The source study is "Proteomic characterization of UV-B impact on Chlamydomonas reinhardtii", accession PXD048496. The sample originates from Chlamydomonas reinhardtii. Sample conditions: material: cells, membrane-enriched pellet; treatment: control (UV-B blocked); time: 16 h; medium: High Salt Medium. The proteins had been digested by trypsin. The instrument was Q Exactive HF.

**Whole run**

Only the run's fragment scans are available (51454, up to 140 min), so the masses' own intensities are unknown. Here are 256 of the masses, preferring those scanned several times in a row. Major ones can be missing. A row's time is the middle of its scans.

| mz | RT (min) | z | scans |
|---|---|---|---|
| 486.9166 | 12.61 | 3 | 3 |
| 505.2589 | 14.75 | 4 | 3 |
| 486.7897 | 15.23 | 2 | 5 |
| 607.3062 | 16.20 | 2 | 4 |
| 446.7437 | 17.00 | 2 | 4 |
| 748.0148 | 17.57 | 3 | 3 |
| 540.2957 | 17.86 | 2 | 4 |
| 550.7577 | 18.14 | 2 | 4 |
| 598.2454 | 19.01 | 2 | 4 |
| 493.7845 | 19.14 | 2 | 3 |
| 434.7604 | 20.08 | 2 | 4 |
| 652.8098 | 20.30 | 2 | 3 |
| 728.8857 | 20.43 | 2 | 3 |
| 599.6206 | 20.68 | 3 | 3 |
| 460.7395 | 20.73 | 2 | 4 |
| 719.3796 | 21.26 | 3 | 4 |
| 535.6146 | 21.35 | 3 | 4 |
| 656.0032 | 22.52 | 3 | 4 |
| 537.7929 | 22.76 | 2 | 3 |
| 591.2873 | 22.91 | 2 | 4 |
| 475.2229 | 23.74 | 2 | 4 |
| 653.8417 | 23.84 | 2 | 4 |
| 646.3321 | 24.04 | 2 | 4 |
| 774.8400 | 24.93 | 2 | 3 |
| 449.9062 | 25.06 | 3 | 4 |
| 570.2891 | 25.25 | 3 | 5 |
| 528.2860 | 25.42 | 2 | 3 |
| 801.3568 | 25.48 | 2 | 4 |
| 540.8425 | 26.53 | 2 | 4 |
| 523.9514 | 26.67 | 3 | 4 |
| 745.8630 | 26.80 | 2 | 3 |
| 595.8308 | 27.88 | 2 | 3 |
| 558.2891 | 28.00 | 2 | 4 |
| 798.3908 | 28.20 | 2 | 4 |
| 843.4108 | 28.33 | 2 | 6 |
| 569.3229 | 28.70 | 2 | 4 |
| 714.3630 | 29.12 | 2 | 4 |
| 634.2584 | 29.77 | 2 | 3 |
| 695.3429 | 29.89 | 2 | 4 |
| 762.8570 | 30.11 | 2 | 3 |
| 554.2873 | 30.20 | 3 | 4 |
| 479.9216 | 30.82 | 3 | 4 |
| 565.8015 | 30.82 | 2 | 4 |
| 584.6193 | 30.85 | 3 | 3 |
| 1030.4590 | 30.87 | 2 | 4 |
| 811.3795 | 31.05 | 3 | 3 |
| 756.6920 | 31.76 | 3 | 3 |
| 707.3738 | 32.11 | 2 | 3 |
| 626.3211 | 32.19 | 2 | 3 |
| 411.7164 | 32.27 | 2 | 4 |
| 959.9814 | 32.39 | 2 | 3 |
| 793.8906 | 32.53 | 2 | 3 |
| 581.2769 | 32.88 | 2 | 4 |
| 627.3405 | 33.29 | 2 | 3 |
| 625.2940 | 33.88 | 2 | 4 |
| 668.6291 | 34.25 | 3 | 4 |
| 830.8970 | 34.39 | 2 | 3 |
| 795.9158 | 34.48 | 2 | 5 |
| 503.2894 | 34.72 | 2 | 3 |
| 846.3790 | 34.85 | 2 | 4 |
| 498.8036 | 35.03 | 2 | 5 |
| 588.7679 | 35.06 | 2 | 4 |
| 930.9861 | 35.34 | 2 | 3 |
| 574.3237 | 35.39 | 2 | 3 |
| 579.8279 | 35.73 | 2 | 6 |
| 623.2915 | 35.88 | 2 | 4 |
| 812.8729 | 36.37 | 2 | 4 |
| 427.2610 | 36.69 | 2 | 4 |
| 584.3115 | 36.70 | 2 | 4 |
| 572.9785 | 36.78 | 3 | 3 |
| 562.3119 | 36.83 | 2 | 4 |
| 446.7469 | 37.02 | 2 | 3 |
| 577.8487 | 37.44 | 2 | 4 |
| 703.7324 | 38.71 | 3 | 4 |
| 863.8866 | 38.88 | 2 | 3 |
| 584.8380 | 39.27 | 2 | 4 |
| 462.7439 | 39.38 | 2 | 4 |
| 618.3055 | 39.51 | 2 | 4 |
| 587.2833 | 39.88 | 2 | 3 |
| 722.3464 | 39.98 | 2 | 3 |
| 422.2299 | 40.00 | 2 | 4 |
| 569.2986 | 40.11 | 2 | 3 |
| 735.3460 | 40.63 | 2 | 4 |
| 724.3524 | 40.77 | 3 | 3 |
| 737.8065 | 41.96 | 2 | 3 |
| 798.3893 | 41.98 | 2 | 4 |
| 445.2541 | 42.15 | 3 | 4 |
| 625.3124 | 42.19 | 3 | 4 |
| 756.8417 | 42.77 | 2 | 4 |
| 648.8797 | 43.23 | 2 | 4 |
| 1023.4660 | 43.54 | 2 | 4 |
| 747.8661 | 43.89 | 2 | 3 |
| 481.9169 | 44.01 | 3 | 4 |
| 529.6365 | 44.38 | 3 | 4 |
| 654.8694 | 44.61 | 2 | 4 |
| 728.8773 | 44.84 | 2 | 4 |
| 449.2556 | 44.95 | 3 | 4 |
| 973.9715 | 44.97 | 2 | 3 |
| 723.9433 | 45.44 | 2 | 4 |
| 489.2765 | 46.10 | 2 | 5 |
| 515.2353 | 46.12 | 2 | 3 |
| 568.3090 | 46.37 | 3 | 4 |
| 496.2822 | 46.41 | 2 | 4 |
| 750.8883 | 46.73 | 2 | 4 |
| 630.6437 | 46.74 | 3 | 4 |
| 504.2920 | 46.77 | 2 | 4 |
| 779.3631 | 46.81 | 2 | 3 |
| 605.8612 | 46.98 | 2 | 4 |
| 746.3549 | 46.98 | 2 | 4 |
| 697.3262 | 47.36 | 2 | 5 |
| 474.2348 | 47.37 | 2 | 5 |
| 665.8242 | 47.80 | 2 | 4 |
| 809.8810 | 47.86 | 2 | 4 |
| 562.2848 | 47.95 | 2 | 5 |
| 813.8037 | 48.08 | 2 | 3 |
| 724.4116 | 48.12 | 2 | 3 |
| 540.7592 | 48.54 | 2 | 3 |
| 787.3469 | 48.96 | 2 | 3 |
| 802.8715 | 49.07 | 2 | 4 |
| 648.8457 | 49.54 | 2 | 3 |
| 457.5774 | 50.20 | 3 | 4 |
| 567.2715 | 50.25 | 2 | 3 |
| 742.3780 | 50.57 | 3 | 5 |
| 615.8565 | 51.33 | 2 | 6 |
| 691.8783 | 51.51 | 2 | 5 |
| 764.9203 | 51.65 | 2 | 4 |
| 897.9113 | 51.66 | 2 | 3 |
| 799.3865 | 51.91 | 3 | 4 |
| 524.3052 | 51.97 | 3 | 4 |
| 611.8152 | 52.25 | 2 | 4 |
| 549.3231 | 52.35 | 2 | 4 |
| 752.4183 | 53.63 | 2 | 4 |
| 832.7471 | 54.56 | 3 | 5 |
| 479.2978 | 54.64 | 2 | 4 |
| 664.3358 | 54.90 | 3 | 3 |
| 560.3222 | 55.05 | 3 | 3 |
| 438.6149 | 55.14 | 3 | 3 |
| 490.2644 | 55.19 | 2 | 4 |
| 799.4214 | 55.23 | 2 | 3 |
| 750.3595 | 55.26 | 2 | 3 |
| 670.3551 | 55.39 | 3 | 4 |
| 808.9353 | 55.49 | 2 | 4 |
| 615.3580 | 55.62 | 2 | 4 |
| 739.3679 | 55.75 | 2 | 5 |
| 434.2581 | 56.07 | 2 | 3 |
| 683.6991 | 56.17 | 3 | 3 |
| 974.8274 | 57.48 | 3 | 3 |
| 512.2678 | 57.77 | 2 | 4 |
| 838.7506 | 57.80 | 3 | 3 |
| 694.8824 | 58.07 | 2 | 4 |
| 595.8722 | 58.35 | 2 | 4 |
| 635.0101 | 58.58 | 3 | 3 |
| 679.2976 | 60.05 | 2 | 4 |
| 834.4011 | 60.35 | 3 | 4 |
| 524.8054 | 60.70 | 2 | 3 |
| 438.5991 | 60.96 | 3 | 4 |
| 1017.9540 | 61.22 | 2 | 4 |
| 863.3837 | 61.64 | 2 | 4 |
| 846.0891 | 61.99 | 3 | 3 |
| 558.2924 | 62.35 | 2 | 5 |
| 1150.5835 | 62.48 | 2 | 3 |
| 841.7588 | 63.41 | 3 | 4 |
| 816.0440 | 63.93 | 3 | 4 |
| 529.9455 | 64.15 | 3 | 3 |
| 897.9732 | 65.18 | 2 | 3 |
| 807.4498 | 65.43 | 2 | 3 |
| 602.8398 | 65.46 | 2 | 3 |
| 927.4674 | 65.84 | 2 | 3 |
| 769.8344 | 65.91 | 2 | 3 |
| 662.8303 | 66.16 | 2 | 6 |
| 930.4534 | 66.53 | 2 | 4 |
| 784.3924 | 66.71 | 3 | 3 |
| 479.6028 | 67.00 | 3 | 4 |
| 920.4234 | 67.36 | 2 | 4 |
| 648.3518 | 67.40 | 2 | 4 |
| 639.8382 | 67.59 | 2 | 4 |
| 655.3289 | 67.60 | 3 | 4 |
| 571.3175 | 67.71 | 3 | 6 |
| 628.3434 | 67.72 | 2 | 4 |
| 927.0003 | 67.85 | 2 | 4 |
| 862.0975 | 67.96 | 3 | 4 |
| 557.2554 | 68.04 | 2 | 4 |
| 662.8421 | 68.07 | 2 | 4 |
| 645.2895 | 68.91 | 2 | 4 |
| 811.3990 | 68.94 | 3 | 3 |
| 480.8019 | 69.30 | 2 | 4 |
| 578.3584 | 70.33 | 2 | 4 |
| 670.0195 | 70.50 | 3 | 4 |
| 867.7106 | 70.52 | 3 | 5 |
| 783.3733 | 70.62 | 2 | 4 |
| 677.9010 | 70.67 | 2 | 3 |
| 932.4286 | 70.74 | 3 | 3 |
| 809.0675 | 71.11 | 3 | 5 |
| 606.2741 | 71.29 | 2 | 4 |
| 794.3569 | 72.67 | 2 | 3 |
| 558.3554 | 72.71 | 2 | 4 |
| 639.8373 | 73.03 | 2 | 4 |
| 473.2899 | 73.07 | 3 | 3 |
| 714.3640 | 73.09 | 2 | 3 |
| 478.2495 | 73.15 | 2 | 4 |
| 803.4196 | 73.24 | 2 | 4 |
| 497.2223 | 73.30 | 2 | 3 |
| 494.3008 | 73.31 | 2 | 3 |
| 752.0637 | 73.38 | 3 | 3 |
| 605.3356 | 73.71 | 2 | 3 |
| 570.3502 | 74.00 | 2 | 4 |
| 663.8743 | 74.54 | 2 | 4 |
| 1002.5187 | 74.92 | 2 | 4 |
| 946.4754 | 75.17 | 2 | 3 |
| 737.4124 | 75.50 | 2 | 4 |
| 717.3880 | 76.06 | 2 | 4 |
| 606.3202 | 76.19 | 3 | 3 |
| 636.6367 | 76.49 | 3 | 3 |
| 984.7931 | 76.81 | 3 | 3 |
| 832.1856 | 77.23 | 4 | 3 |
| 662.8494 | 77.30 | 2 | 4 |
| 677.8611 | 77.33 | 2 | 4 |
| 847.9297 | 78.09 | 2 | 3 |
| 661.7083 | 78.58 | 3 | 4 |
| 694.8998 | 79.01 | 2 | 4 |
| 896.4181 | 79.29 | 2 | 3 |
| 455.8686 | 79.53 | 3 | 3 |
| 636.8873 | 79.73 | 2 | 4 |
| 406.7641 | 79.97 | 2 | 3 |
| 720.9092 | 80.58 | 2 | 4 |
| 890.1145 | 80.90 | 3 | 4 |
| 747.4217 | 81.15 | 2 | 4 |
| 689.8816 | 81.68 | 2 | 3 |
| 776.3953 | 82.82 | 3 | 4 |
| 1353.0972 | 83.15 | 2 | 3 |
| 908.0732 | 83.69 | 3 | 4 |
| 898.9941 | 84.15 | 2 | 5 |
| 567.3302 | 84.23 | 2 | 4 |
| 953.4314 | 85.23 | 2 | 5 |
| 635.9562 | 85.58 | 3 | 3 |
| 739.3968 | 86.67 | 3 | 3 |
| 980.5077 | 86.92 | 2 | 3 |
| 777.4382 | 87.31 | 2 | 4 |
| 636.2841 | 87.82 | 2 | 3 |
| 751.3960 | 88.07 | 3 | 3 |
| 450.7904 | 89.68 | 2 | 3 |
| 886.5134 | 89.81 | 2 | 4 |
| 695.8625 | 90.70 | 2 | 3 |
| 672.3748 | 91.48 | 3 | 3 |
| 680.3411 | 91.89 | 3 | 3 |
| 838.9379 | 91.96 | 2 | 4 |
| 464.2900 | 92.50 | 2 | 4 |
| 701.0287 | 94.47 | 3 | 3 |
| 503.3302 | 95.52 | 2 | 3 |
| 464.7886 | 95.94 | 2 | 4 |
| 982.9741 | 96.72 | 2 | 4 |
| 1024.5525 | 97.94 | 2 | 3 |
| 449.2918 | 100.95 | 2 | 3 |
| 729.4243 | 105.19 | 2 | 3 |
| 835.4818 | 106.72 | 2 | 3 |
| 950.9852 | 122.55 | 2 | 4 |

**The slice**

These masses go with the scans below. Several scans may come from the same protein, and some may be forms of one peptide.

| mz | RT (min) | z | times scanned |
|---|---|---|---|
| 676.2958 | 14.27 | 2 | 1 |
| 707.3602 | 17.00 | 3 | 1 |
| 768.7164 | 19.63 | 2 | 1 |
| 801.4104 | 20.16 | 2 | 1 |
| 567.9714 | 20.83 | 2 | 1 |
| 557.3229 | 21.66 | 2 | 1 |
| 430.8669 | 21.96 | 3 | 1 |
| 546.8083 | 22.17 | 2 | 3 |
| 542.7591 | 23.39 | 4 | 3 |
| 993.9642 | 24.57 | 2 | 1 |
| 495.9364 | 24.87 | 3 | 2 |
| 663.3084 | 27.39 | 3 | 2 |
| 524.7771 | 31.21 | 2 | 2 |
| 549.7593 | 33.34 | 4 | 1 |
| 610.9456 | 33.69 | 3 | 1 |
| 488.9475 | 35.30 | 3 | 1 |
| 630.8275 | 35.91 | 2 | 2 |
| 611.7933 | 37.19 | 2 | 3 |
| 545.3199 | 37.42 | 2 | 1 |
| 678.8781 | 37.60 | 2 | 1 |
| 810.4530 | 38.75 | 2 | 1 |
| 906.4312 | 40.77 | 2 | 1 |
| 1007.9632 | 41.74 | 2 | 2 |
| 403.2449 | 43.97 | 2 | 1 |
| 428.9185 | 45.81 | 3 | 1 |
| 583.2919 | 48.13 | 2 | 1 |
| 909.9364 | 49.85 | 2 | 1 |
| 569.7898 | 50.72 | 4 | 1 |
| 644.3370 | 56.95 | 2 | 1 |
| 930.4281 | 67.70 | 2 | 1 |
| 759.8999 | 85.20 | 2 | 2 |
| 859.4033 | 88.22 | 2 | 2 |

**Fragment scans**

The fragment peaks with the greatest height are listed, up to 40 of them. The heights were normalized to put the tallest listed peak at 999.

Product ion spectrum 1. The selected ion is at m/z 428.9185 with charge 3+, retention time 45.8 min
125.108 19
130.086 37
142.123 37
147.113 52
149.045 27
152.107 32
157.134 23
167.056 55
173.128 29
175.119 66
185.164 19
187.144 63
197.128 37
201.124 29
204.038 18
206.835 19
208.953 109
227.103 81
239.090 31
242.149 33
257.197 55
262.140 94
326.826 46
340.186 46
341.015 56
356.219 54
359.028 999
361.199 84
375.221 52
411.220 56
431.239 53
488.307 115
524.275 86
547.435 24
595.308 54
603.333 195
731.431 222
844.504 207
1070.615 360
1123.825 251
Peptide candidates:
- LTPELKDLLDK	almost certain, 99%
Source protein: Uncharacterized protein (CHLRE_16g657350v5, A8J8I4)
Peaks accounted for:
mz,ion
147.113,y1
262.140,y2
375.221,y3
488.307,y4
603.333,y5
731.431,y6
844.504,y7
1070.615,y9
130.086,y1-17
197.128,b2-18
187.144,a2
340.186,int(PEL)

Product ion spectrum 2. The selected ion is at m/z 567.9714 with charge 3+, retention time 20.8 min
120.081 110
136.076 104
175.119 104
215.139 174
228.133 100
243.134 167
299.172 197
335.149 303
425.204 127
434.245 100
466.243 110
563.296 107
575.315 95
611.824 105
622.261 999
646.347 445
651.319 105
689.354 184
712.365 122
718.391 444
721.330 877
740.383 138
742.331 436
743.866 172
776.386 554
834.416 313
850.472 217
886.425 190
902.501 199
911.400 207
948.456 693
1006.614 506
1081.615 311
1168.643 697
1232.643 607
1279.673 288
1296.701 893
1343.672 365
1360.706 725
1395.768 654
Peptide candidates:
- ELVQSTIPLRGEM[Oxidation]GR	more likely than not, 80%
Source protein: 2,4-dienoyl-CoA reductase [(3E)-enoyl-CoA-producing] (CHLRE_17g731850v5, A0A2K3CR15), if the peptide is right
Peaks accounted for:
mz,ion
175.119,y1
466.243,y8(2+)
1232.643,y11
1360.706,y12
243.134,b2
434.245,y8-64(2+)
1081.615,y10-64
1168.643,y11-64
1296.701,y12-64
1343.672,y12-17
1395.768,y13-64
850.472,b8-18
215.139,a2

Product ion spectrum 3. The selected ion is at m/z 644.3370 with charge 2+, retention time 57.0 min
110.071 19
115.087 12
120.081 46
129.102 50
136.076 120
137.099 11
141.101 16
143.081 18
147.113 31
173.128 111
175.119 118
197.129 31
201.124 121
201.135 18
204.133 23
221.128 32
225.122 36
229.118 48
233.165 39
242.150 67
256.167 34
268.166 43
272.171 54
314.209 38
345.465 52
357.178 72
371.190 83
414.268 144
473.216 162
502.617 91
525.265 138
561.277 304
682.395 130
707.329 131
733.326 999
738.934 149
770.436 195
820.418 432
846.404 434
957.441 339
Peptide candidates:
- SLLQLGDAW[Dioxidation]PR	highly likely, 90%
Source protein: Acetyl-coenzyme A synthetase (CHLRE_07g353450v5, A8JFR9)
Peaks accounted for:
mz,ion
175.119,y1
272.171,y2
561.277,y4
733.326,y6
846.404,y7
201.124,b2
314.209,b3
473.216,y3-17
957.441,y8-17
173.128,a2
242.150,int(LQ)
357.178,int(LGDA)

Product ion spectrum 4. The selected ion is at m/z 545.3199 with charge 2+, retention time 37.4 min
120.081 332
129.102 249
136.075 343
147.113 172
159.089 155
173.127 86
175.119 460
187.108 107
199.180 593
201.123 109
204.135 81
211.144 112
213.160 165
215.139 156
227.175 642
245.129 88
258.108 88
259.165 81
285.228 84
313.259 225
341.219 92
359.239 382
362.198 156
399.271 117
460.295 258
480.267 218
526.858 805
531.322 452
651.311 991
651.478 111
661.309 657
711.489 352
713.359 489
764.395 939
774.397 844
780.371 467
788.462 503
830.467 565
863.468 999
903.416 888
Peptide candidates:
- ILVLGMTGTGK	almost certain, 99%
Source protein: AIG1-type G domain-containing protein (CHLRE_17g734300v5, A0A2K3CR90)
Peaks accounted for:
mz,ion
147.113,y1
204.135,y2
362.198,y4
651.311,y7
764.395,y8
863.468,y9
227.175,b2
129.102,y1-18
187.108,y2-17
480.267,y10-17(2+)
199.180,a2

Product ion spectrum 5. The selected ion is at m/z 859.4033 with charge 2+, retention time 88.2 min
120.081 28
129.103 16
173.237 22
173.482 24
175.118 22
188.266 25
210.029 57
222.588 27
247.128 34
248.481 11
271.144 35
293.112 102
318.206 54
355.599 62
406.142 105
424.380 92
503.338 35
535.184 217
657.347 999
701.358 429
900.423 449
Peptide candidates:
- [Gln->pyro-Glu]-QMYELAVAGDPWAQR	highly likely, 90%
Source protein: AIG1-type G domain-containing protein (CHLRE_17g734300v5, A0A2K3CR90)
Peaks accounted for:
mz,ion
175.118,y1
657.347,y5
900.423,y8
406.142,b3
535.184,b4
293.112,int(YE)

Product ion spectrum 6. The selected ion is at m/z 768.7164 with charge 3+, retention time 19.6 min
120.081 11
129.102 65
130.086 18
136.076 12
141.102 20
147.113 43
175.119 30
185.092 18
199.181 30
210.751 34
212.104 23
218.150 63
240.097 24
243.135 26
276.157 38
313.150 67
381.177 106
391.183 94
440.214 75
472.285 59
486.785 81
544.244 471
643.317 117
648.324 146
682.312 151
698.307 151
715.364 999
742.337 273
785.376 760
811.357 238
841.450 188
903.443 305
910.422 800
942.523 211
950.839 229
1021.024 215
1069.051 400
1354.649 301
Peptide candidates:
- KSVLLEGNTPSQM[Oxidation]STPNLDEK	highly likely, 90%
Source protein: Phosphoenolpyruvate carboxylase 1 (Ppc1, P81831)
Peaks accounted for:
mz,ion
147.113,y1
276.157,y2
391.183,y3
715.364,y6
903.443,y8
942.523,b9
129.102,y1-18
130.086,y1-17
313.150,int(NTP)
440.214,int(PNLD)

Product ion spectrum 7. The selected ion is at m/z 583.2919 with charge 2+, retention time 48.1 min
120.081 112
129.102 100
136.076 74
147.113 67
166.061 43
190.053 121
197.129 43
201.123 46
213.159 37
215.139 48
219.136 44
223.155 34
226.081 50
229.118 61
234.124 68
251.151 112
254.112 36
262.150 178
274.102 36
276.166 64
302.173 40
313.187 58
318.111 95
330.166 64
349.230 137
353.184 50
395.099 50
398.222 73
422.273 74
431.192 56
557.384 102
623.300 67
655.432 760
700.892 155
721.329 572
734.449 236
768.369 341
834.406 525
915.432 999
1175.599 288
Peptide candidates:
- LHFFFPDSR	highly likely, 90%
Source protein: Uncharacterized protein (CHLRE_09g390604v5, A0A2K3DDJ6)
Peaks accounted for:
mz,ion
262.150,y2
768.369,y6
915.432,y7
251.151,b2
398.222,b3
223.155,a2
120.081,imm(F)

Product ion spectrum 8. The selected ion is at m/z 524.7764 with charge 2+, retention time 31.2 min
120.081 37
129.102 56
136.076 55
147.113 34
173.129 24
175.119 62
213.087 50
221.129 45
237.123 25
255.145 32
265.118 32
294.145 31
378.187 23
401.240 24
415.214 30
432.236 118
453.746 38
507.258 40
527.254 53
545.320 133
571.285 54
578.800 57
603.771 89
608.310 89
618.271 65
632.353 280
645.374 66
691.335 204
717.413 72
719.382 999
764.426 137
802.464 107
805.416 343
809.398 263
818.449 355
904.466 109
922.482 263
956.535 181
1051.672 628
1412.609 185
Peptide candidates:
- ETVSSLWAR	almost certain, 99%
Source protein: AIG1-type G domain-containing protein (CHLRE_17g734300v5, A0A2K3CR90)
Peaks accounted for:
mz,ion
175.119,y1
432.236,y3
545.320,y4
632.353,y5
719.382,y6
818.449,y7
415.214,y3-17
213.087,b2-18

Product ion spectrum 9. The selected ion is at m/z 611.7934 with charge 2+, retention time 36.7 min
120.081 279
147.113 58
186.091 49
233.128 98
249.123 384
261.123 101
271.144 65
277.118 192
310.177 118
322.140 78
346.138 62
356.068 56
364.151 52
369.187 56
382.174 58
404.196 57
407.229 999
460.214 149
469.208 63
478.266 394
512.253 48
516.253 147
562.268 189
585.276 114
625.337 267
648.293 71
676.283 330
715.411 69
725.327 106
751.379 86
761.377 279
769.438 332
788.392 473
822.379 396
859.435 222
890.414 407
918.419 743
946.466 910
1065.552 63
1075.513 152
Peptide candidates:
- FESAYFAPYK	almost certain, 99%
Source protein: Acetyl-coenzyme A synthetase (CHLRE_07g353450v5, A8JFR9)
Peaks accounted for:
mz,ion
147.113,y1
310.177,y2
407.229,y3
478.266,y4
625.337,y5
788.392,y6
859.435,y7
946.466,y8
1075.513,y9
277.118,b2
364.151,b3
346.138,b3-18
249.123,a2
233.128,int(PY-28)
261.123,int(PY)
322.140,int(SAY)
382.174,int(AYF)
469.208,int(SAYF)
120.081,imm(F)

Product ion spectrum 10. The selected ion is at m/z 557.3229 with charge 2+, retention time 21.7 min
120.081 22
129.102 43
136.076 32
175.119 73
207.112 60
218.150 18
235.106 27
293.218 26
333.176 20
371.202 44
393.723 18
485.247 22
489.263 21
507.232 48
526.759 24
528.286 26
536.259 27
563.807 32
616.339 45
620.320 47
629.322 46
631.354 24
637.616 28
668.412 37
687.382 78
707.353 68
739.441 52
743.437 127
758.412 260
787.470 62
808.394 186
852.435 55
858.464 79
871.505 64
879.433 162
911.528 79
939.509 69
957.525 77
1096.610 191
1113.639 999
Peptide candidates:
- RVDLLAAAER	almost certain, 99%
Source protein: AIG1-type G domain-containing protein (CHLRE_17g734300v5, A0A2K3CR90)
Peaks accounted for:
mz,ion
175.119,y1
743.437,y7
858.464,y8
957.525,y9
371.202,b3
668.412,b6
739.441,b7
939.509,b9
911.528,a9

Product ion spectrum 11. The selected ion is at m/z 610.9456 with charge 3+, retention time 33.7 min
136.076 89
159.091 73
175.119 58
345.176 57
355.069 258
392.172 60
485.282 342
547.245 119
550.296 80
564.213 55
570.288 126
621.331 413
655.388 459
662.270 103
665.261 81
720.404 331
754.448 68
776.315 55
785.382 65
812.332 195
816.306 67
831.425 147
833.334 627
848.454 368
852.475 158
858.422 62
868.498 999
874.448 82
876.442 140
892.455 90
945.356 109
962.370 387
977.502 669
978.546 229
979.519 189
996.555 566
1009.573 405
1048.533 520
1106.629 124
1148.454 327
Peptide candidates:
- GEQAALIWEGNDENER	almost certain, 99%
Source protein: Acetyl-coenzyme A synthetase (CHLRE_07g353450v5, A8JFR9)
Peaks accounted for:
mz,ion
175.119,y1
547.245,y4
662.270,y5
776.315,y6
833.334,y7
962.370,y8
1148.454,y9
570.288,b6
816.306,y7-17
945.356,y8-17
159.091,imm(W)
Another precursor seems to contribute: TAAEQVAEFVR (2+, m/z 610.82): y4 550.296, y5 621.331, y6 720.404, y7 848.454, y8 977.502, y9 1048.533

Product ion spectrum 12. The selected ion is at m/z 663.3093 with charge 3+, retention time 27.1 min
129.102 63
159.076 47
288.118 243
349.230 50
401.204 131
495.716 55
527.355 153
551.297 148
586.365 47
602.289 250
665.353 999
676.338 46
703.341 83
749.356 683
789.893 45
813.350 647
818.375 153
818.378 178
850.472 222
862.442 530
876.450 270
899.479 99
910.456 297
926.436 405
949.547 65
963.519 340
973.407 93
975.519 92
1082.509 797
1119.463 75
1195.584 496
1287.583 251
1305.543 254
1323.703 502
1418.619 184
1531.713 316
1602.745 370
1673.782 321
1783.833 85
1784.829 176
Peptide candidates:
- GEQAALIWEGN[Deamidated]DENERR	highly likely, 95%
Source protein: Acetyl-coenzyme A synthetase (CHLRE_07g353450v5, A8JFR9)
Peaks accounted for:
mz,ion
703.341,y5
818.375,y6
495.716,y8(2+)
1119.463,y9
1305.543,y10
1418.619,y11
1531.713,y12
1602.745,y13
1673.782,y14
973.407,y8-17
1783.833,y15-18
1784.829,y15-17
665.353,b7-18
159.076,a2

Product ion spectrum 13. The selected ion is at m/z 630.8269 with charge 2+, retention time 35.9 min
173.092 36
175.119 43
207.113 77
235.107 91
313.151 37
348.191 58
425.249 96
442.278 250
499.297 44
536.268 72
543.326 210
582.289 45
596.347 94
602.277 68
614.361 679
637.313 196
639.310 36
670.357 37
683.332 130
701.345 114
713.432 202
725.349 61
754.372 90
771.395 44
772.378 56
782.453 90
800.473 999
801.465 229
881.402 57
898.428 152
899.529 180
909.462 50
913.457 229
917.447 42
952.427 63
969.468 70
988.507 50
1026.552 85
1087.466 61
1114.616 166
Peptide candidates:
- SFLLYTSGSTGK	more likely than not, 80%
Source protein: Acetyl-coenzyme A synthetase (CHLRE_07g353450v5, A8JFR9), if the peptide is right
Peaks accounted for:
mz,ion
536.268,y6
637.313,y7
913.457,y9
1026.552,y10
235.107,b2
348.191,b3
207.113,a2

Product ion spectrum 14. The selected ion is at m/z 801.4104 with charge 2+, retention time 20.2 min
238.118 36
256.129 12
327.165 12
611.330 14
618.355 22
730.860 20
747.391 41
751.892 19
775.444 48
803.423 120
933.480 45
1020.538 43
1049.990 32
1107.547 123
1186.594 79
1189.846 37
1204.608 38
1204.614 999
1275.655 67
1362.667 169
Peptide candidates:
- AAPSAPSSSVESISGVR	highly likely, 90%
Source protein: Phosphoribosylaminoimidazole-succinocarboxamide synthase, chloroplastic (CHLRE_03g202113v5, A8JBQ5)
Peaks accounted for:
mz,ion
618.355,y6
747.391,y7
1020.538,y10
1107.547,y11
1204.614,y12
1275.655,y13
1362.667,y14
327.165,b4
1186.594,y12-18
238.118,int(APS-18)
256.129,int(APS)

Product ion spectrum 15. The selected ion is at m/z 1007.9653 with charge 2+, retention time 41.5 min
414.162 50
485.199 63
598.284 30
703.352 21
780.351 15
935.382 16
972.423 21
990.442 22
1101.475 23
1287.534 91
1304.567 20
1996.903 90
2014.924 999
Peptide candidates:
- [Formyl]-GEQAALIWEGNDENERR	about even, 40%
Source protein: Acetyl-coenzyme A synthetase (CHLRE_07g353450v5, A8JFR9), if the peptide is right
Peaks accounted for:
mz,ion
703.352,y5
1304.567,y10
414.162,b4
485.199,b5
598.284,b6
972.423,y8-17
1287.534,y10-17
2014.924,p

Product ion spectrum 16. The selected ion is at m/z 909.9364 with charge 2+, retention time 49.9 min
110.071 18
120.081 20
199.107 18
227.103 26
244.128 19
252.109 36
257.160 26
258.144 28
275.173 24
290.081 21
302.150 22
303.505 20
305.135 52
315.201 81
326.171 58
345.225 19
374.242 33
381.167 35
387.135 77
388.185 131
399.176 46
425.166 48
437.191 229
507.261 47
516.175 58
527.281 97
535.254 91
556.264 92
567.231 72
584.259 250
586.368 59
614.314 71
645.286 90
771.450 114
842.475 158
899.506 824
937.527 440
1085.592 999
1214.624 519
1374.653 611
Peptide candidates:
- FAPEC[Carbamidomethyl]EWGANAGLAVAR	almost certain, 99%
Source protein: Cytochrome c peroxidase, mitochondrial (CHLRE_09g401886v5, A0A2K3DF40)
Peaks accounted for:
mz,ion
345.225,y3
586.368,y6
771.450,y8
842.475,y9
899.506,y10
1085.592,y11
1214.624,y12
1374.653,y13
199.107,int(PE-28)
227.103,int(PE)
290.081,int(EC[Carbamidomethyl])
387.135,int(PEC[Carbamidomethyl])
516.175,int(PEC[Carbamidomethyl]E)
120.081,imm(F)

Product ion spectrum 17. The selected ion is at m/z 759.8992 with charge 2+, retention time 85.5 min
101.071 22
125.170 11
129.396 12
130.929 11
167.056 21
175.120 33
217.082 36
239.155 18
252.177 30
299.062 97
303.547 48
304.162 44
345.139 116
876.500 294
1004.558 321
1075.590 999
Peptide candidates:
- TDQVAQFLQAIER	almost certain, 99%
Source protein: AIG1-type G domain-containing protein (CHLRE_17g734300v5, A0A2K3CR90)
Peaks accounted for:
mz,ion
175.120,y1
304.162,y2
876.500,y7
1004.558,y8
1075.590,y9
217.082,b2
345.139,b3
101.071,imm(Q)

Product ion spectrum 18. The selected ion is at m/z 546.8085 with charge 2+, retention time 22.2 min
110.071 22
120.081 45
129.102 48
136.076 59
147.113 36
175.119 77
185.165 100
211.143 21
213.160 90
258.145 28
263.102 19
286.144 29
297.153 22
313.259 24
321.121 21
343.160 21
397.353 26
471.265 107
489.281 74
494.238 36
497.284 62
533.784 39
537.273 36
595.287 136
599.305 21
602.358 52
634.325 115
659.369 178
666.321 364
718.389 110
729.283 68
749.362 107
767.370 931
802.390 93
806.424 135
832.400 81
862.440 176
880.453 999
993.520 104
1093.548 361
Peptide candidates:
- VLLTATGVM[Dioxidation]R	highly likely, 90%
Source protein: Acetyl-coenzyme A synthetase (CHLRE_07g353450v5, A8JFR9)
Peaks accounted for:
mz,ion
175.119,y1
494.238,y4
595.287,y5
666.321,y6
767.370,y7
880.453,y8
213.160,b2
321.121,y2-17
749.362,y7-18
862.440,y8-18
185.165,a2
258.145,int(TGV)

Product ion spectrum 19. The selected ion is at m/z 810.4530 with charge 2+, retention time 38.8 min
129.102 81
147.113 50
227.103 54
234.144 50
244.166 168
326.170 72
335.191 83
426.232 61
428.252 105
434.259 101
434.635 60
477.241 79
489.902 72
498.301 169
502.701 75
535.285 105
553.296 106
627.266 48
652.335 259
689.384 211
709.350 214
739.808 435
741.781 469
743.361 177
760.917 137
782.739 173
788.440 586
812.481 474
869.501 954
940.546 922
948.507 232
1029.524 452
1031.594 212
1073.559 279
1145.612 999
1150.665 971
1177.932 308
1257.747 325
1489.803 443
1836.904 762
Peptide candidates:
- VPESGPLAGPPALVTSK	almost certain, 99%
Source protein: Cytochrome c peroxidase, mitochondrial (CHLRE_09g401886v5, A0A2K3DF40)
Peaks accounted for:
mz,ion
147.113,y1
234.144,y2
335.191,y3
434.259,y4
812.481,y8
869.501,y9
940.546,y10
1150.665,y12
760.917,y16(2+)
326.170,b3
1073.559,b12
129.102,y1-18

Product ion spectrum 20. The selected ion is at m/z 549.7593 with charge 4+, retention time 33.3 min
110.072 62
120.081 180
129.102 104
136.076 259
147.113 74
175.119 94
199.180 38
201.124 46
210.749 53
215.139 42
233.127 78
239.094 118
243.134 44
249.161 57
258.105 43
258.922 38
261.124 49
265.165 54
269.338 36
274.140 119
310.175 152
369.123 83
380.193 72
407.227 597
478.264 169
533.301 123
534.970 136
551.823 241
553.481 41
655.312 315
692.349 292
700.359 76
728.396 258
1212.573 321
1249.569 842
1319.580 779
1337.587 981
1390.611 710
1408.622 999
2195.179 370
Peptide candidates:
- [Formyl]-TLHGDHERFESAYFAPYK	about even, 40%
Source protein: Acetyl-coenzyme A synthetase (CHLRE_07g353450v5, A8JFR9), if the peptide is right
Peaks accounted for:
mz,ion
147.113,y1
310.175,y2
407.227,y3
478.264,y4
243.134,b2
380.193,b3
1337.587,b11
1408.622,b12
129.102,y1-18
1319.580,b11-18
1390.611,b12-18
215.139,a2
233.127,int(PY-28)
261.124,int(PY)
110.072,imm(H)
120.081,imm(F)
136.076,imm(Y)

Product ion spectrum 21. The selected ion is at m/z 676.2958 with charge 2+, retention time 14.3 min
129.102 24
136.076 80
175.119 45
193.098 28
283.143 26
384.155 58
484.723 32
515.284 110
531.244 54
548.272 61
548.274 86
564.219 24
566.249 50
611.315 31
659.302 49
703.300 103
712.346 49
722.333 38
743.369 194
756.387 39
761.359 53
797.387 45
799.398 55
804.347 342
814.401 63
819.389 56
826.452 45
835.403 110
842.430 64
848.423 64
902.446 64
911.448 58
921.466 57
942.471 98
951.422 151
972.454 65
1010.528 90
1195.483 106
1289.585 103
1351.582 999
Peptide candidates:
- GYYFTGDGC[Carbamidomethyl]RR	highly likely, 90%
Source protein: Acetyl-coenzyme A synthetase (CHLRE_07g353450v5, A8JFR9)
Peaks accounted for:
mz,ion
175.119,y1
548.272,y4
484.723,y8(2+)
566.249,y9(2+)
384.155,b3
531.244,y4-17
703.300,y6-17
804.347,y7-17
951.422,y8-17
193.098,a2
1351.582,p
136.076,imm(Y)

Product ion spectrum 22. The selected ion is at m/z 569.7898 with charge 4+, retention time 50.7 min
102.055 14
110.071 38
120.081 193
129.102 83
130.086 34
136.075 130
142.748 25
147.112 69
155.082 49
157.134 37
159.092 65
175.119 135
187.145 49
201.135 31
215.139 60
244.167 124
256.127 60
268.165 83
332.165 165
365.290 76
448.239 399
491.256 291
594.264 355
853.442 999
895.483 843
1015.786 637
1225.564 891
Peptide candidates:
- GDHNGIPLTFIDTPGLHASASR	about even, 60%
Source protein: AIG1-type G domain-containing protein (CHLRE_17g734300v5, A0A2K3CR90), if the peptide is right
Peaks accounted for:
mz,ion
175.119,y1
491.256,y5
895.483,y9
448.239,y9(2+)
594.264,b6
256.127,int(TPG)
268.165,int(GIP)
110.071,imm(H)
120.081,imm(F)

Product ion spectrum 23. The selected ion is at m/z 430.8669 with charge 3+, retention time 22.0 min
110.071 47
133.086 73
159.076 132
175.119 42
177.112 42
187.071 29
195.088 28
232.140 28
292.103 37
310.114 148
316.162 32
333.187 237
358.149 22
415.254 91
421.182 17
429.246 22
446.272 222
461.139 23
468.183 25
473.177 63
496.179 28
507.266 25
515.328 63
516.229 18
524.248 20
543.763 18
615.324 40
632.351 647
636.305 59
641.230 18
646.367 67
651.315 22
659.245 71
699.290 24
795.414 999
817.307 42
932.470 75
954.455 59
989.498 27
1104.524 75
Peptide candidates:
- DADGHYWITGR	almost certain, 99%
Source protein: Acetyl-coenzyme A synthetase (CHLRE_07g353450v5, A8JFR9)
Peaks accounted for:
mz,ion
175.119,y1
232.140,y2
333.187,y3
446.272,y4
632.351,y5
795.414,y6
932.470,y7
989.498,y8
1104.524,y9
187.071,b2
496.179,b5
659.245,b6
316.162,y3-17
429.246,y4-17
615.324,y5-17
543.763,y9-18(2+)
641.230,b6-18
159.076,a2
468.183,a5
195.088,int(GH)
310.114,int(DGH)
358.149,int(GHY)
473.177,int(DGHY)
110.071,imm(H)

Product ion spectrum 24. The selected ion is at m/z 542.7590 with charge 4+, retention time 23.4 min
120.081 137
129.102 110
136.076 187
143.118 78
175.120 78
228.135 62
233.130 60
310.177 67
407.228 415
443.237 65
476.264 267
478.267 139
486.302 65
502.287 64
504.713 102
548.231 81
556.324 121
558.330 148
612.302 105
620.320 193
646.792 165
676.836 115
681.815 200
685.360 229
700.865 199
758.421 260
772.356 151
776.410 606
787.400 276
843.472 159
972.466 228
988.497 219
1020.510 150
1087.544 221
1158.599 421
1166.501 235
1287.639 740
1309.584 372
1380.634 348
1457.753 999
Compared with scan 9, the neutral mass is about 945.43 Da heavier. Recurring here: scan 9's y2, y3 and y4. Moved by the same mass: scan 9's b3 to 1309.584 (b11 here).
Peptide candidates:
- TLHGDHERFESAYFAPYK	highly likely, 90%
Source protein: Acetyl-coenzyme A synthetase (CHLRE_07g353450v5, A8JFR9)
Peaks accounted for:
mz,ion
310.177,y2
407.228,y3
478.267,y4
1309.584,b11
1380.634,b12
772.356,b13(2+)
129.102,y1-18
646.792,b11-17(2+)
681.815,b12-18(2+)
120.081,imm(F)
136.076,imm(Y)

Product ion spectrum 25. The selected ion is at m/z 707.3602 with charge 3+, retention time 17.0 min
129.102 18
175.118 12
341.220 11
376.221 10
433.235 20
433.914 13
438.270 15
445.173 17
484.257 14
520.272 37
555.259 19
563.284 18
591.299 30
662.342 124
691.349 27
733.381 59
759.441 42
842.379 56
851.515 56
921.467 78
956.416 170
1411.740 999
Peptide candidates:
- AATPAAISSSQAAASTAAASGSAAK at M+1	highly likely, 90%
Source protein: Clp R domain-containing protein (CHLRE_11g467575v5, A0A2K3D7B7)
Peaks accounted for:
mz,ion
376.221,y4
433.235,y5
520.272,y6
591.299,y7
662.342,y8
733.381,y9
921.467,y11
129.102,y1-18

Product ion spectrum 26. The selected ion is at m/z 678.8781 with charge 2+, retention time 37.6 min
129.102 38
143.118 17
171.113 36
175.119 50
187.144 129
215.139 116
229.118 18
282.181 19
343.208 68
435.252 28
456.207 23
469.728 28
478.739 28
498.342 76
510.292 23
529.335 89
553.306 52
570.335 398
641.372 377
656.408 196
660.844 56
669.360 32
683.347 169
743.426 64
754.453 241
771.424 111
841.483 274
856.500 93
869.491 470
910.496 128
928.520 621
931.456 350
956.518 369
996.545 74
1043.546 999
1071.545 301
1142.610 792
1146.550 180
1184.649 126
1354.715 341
Peptide candidates:
- TLVDSSLAPLGQR	almost certain, 99%
Source protein: Phosphoenolpyruvate carboxylase 1 (Ppc1, P81831)
Peaks accounted for:
mz,ion
175.119,y1
570.335,y5
641.372,y6
754.453,y7
841.483,y8
928.520,y9
1043.546,y10
1142.610,y11
215.139,b2
553.306,y5-17
187.144,a2
143.118,int(LG-28)
171.113,int(LG)
282.181,int(LAP)

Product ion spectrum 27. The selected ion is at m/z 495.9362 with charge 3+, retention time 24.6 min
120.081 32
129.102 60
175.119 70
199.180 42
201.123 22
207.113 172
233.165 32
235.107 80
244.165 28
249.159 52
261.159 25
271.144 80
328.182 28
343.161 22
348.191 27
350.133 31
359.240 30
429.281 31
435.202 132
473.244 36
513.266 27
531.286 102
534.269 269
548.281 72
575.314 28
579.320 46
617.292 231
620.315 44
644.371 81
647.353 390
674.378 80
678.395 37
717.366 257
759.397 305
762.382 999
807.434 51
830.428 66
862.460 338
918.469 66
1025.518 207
Peptide candidates:
- SFLLYTSGSTGKPK	almost certain, 99%
Source protein: Acetyl-coenzyme A synthetase (CHLRE_07g353450v5, A8JFR9)
Peaks accounted for:
mz,ion
244.165,y2
429.281,y4
674.378,y7
862.460,y9
1025.518,y10
513.266,y10(2+)
235.107,b2
348.191,b3
129.102,y1-18
207.113,a2
120.081,imm(F)

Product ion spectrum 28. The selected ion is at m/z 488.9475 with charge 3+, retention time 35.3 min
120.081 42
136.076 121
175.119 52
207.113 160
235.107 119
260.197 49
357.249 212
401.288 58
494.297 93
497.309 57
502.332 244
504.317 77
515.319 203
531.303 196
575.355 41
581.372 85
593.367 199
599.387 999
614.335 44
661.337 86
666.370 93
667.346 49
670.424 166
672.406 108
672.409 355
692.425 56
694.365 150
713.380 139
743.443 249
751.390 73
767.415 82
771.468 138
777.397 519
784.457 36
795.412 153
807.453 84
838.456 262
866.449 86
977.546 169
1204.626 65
Peptide candidates:
- VRQFYTAPTLLR	almost certain, 99%
Source protein: Acetyl-coenzyme A synthetase (CHLRE_07g353450v5, A8JFR9)
Peaks accounted for:
mz,ion
175.119,y1
401.288,y3
502.332,y4
599.387,y5
670.424,y6
771.468,y7
531.303,b4
694.365,b5
795.412,b6
866.449,b7
581.372,y5-18
120.081,b2-17(2+)
777.397,b6-18
666.370,a5
767.415,a6
838.456,a7
136.076,imm(Y)

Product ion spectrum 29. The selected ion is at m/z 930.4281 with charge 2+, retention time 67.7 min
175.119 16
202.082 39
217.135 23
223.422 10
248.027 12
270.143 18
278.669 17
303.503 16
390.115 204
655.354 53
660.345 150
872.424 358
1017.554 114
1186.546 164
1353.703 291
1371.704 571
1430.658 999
Peptide candidates:
- SNLDPFGEQPDGELWR	highly likely, 90%
Source protein: Putative ABC transporter (CrMRP2, Q50JT7)
Peaks accounted for:
mz,ion
175.119,y1
660.345,y5
872.424,y7
1186.546,y10
1430.658,y12
202.082,b2

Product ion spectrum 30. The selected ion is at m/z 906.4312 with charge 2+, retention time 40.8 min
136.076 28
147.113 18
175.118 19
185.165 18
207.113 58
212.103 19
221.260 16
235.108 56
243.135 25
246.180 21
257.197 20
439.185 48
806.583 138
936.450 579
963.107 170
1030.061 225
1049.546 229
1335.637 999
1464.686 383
Peptide candidates:
- AYLEGNDIFQEQAASR	highly likely, 90%
Source protein: Protein phosphatase (CHLRE_06g257850v5, A0A2K3DMI8)
Peaks accounted for:
mz,ion
175.118,y1
936.450,y8
1049.546,y9
1335.637,y12
1464.686,y13
235.108,b2
207.113,a2
243.135,int(LE)
136.076,imm(Y)

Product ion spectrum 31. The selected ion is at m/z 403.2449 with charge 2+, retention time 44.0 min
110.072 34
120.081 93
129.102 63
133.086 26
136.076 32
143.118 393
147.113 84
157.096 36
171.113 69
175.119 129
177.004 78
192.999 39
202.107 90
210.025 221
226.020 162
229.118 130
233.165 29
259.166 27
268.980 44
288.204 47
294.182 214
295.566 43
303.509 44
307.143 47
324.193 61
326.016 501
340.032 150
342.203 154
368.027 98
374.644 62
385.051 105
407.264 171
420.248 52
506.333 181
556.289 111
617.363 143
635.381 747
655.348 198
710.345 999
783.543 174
Peptide candidates:
- GIEVLFK	almost certain, 99%
Source protein: Uncharacterized protein (CHLRE_03g177350v5, A8IDT3)
Peaks accounted for:
mz,ion
147.113,y1
294.182,y2
407.264,y3
506.333,y4
635.381,y5
171.113,b2
129.102,y1-18
617.363,y5-18
143.118,a2
324.193,int(IEV-18)
342.203,int(IEV)
120.081,imm(F)

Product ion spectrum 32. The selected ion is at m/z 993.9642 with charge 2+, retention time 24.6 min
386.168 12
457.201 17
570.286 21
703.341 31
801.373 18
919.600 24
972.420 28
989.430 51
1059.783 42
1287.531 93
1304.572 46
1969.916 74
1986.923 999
Against scan 11, this peptide measures about 156.10 Da heavier. The peaks in common include scan 11's b6. Moved by the same mass: scan 11's y4 to 703.341 (y5 here), y7 to 989.430 (y8 here), y9 to 1304.572 (y10 here).
Peptide candidates:
- GEQAALIWEGNDENERR	highly likely, 90%
Source protein: Acetyl-coenzyme A synthetase (CHLRE_07g353450v5, A8JFR9)
Peaks accounted for:
mz,ion
703.341,y5
989.430,y8
1304.572,y10
801.373,y13(2+)
386.168,b4
457.201,b5
570.286,b6
972.420,y8-17
1287.531,y10-17
1986.923,p

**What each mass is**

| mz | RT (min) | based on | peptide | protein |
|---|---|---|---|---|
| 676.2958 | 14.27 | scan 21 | GYYFTGDGC[Carbamidomethyl]RR | Acetyl-coenzyme A synthetase (A8JFR9) |
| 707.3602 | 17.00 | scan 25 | AATPAAISSSQAAASTAAASGSAAK at M+1 | Clp R domain-containing protein (A0A2K3D7B7) |
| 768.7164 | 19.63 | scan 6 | KSVLLEGNTPSQM[Oxidation]STPNLDEK | Ppc1 |
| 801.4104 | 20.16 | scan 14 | AAPSAPSSSVESISGVR | Phosphoribosylaminoimidazole-succinocarboxamide synthase, chloroplastic (A8JBQ5) |
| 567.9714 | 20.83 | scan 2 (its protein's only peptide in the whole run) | ELVQSTIPLRGEM[Oxidation]GR (uncertain) | 2,4-dienoyl-CoA reductase [(3E)-enoyl-CoA-producing] (A0A2K3CR15), if the peptide is right (rests on one peptide) |
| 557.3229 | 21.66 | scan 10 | RVDLLAAAER | AIG1-type G domain-containing protein (A0A2K3CR90) |
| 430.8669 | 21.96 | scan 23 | DADGHYWITGR | Acetyl-coenzyme A synthetase (A8JFR9) |
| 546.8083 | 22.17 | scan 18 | VLLTATGVM[Dioxidation]R | Acetyl-coenzyme A synthetase (A8JFR9) |
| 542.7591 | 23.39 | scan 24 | TLHGDHERFESAYFAPYK | Acetyl-coenzyme A synthetase (A8JFR9) |
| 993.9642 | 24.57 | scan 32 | GEQAALIWEGNDENERR | Acetyl-coenzyme A synthetase (A8JFR9) |
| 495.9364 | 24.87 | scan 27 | SFLLYTSGSTGKPK | Acetyl-coenzyme A synthetase (A8JFR9) |
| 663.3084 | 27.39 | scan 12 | GEQAALIWEGN[Deamidated]DENERR | Acetyl-coenzyme A synthetase (A8JFR9) |
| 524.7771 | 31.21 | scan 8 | ETVSSLWAR | AIG1-type G domain-containing protein (A0A2K3CR90) |
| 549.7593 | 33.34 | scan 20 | [Formyl]-TLHGDHERFESAYFAPYK (only a guess) | Acetyl-coenzyme A synthetase (A8JFR9), if the peptide is right |
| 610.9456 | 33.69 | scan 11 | GEQAALIWEGNDENER | Acetyl-coenzyme A synthetase (A8JFR9) |
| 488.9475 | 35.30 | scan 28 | VRQFYTAPTLLR | Acetyl-coenzyme A synthetase (A8JFR9) |
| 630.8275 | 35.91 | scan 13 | SFLLYTSGSTGK (uncertain) | Acetyl-coenzyme A synthetase (A8JFR9), if the peptide is right |
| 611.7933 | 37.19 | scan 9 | FESAYFAPYK | Acetyl-coenzyme A synthetase (A8JFR9) |
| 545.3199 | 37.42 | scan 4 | ILVLGMTGTGK | AIG1-type G domain-containing protein (A0A2K3CR90) |
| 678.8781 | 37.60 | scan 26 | TLVDSSLAPLGQR | Ppc1 |
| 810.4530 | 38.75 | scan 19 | VPESGPLAGPPALVTSK | Cytochrome c peroxidase, mitochondrial (A0A2K3DF40) |
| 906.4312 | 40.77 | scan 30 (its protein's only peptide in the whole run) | AYLEGNDIFQEQAASR | Protein phosphatase (A0A2K3DMI8) (rests on one peptide) |
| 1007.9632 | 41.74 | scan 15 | [Formyl]-GEQAALIWEGNDENERR (only a guess) | Acetyl-coenzyme A synthetase (A8JFR9), if the peptide is right |
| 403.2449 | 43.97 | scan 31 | GIEVLFK | Uncharacterized protein (A8IDT3) |
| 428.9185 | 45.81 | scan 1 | LTPELKDLLDK | Uncharacterized protein (A8J8I4) |
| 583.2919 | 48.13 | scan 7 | LHFFFPDSR | Uncharacterized protein (A0A2K3DDJ6) |
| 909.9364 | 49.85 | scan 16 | FAPEC[Carbamidomethyl]EWGANAGLAVAR | Cytochrome c peroxidase, mitochondrial (A0A2K3DF40) |
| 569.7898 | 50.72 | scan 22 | GDHNGIPLTFIDTPGLHASASR (uncertain) | AIG1-type G domain-containing protein (A0A2K3CR90), if the peptide is right |
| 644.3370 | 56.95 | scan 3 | SLLQLGDAW[Dioxidation]PR | Acetyl-coenzyme A synthetase (A8JFR9) |
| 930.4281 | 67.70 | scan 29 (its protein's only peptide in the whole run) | SNLDPFGEQPDGELWR | CrMRP2 (rests on one peptide) |
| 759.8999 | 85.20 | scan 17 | TDQVAQFLQAIER | AIG1-type G domain-containing protein (A0A2K3CR90) |
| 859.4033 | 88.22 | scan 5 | [Gln->pyro-Glu]-QMYELAVAGDPWAQR | AIG1-type G domain-containing protein (A0A2K3CR90) |

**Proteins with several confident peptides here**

- Scans 3, 9, 11, 12, 18, 21, 23, 24, 27, 28 and 32: 10 peptides of Acetyl-coenzyme A synthetase (CHLRE_07g353450v5, A8JFR9). These scans cover residues 101-117, 193-202, 276-289, 368-390 and 496-535 of its 667 residues. Scans 13, 15 and 20 may belong here too.
- Scans 4, 5, 8, 10 and 17: 5 peptides of AIG1-type G domain-containing protein (CHLRE_17g734300v5, A0A2K3CR90). These scans cover residues 223-235, 250-259, 282-292, 579-593 and 920-928 of its 967 residues. Scan 22 may belong here too.
- Scans 6 and 26: 2 peptides of Phosphoenolpyruvate carboxylase 1 (Ppc1, P81831). These scans cover residues 842-854 and 872-892 of its 974 residues.
- Scans 16 and 19: 2 peptides of Cytochrome c peroxidase, mitochondrial (CHLRE_09g401886v5, A0A2K3DF40). These scans cover residues 87-103 and 162-178 of its 372 residues.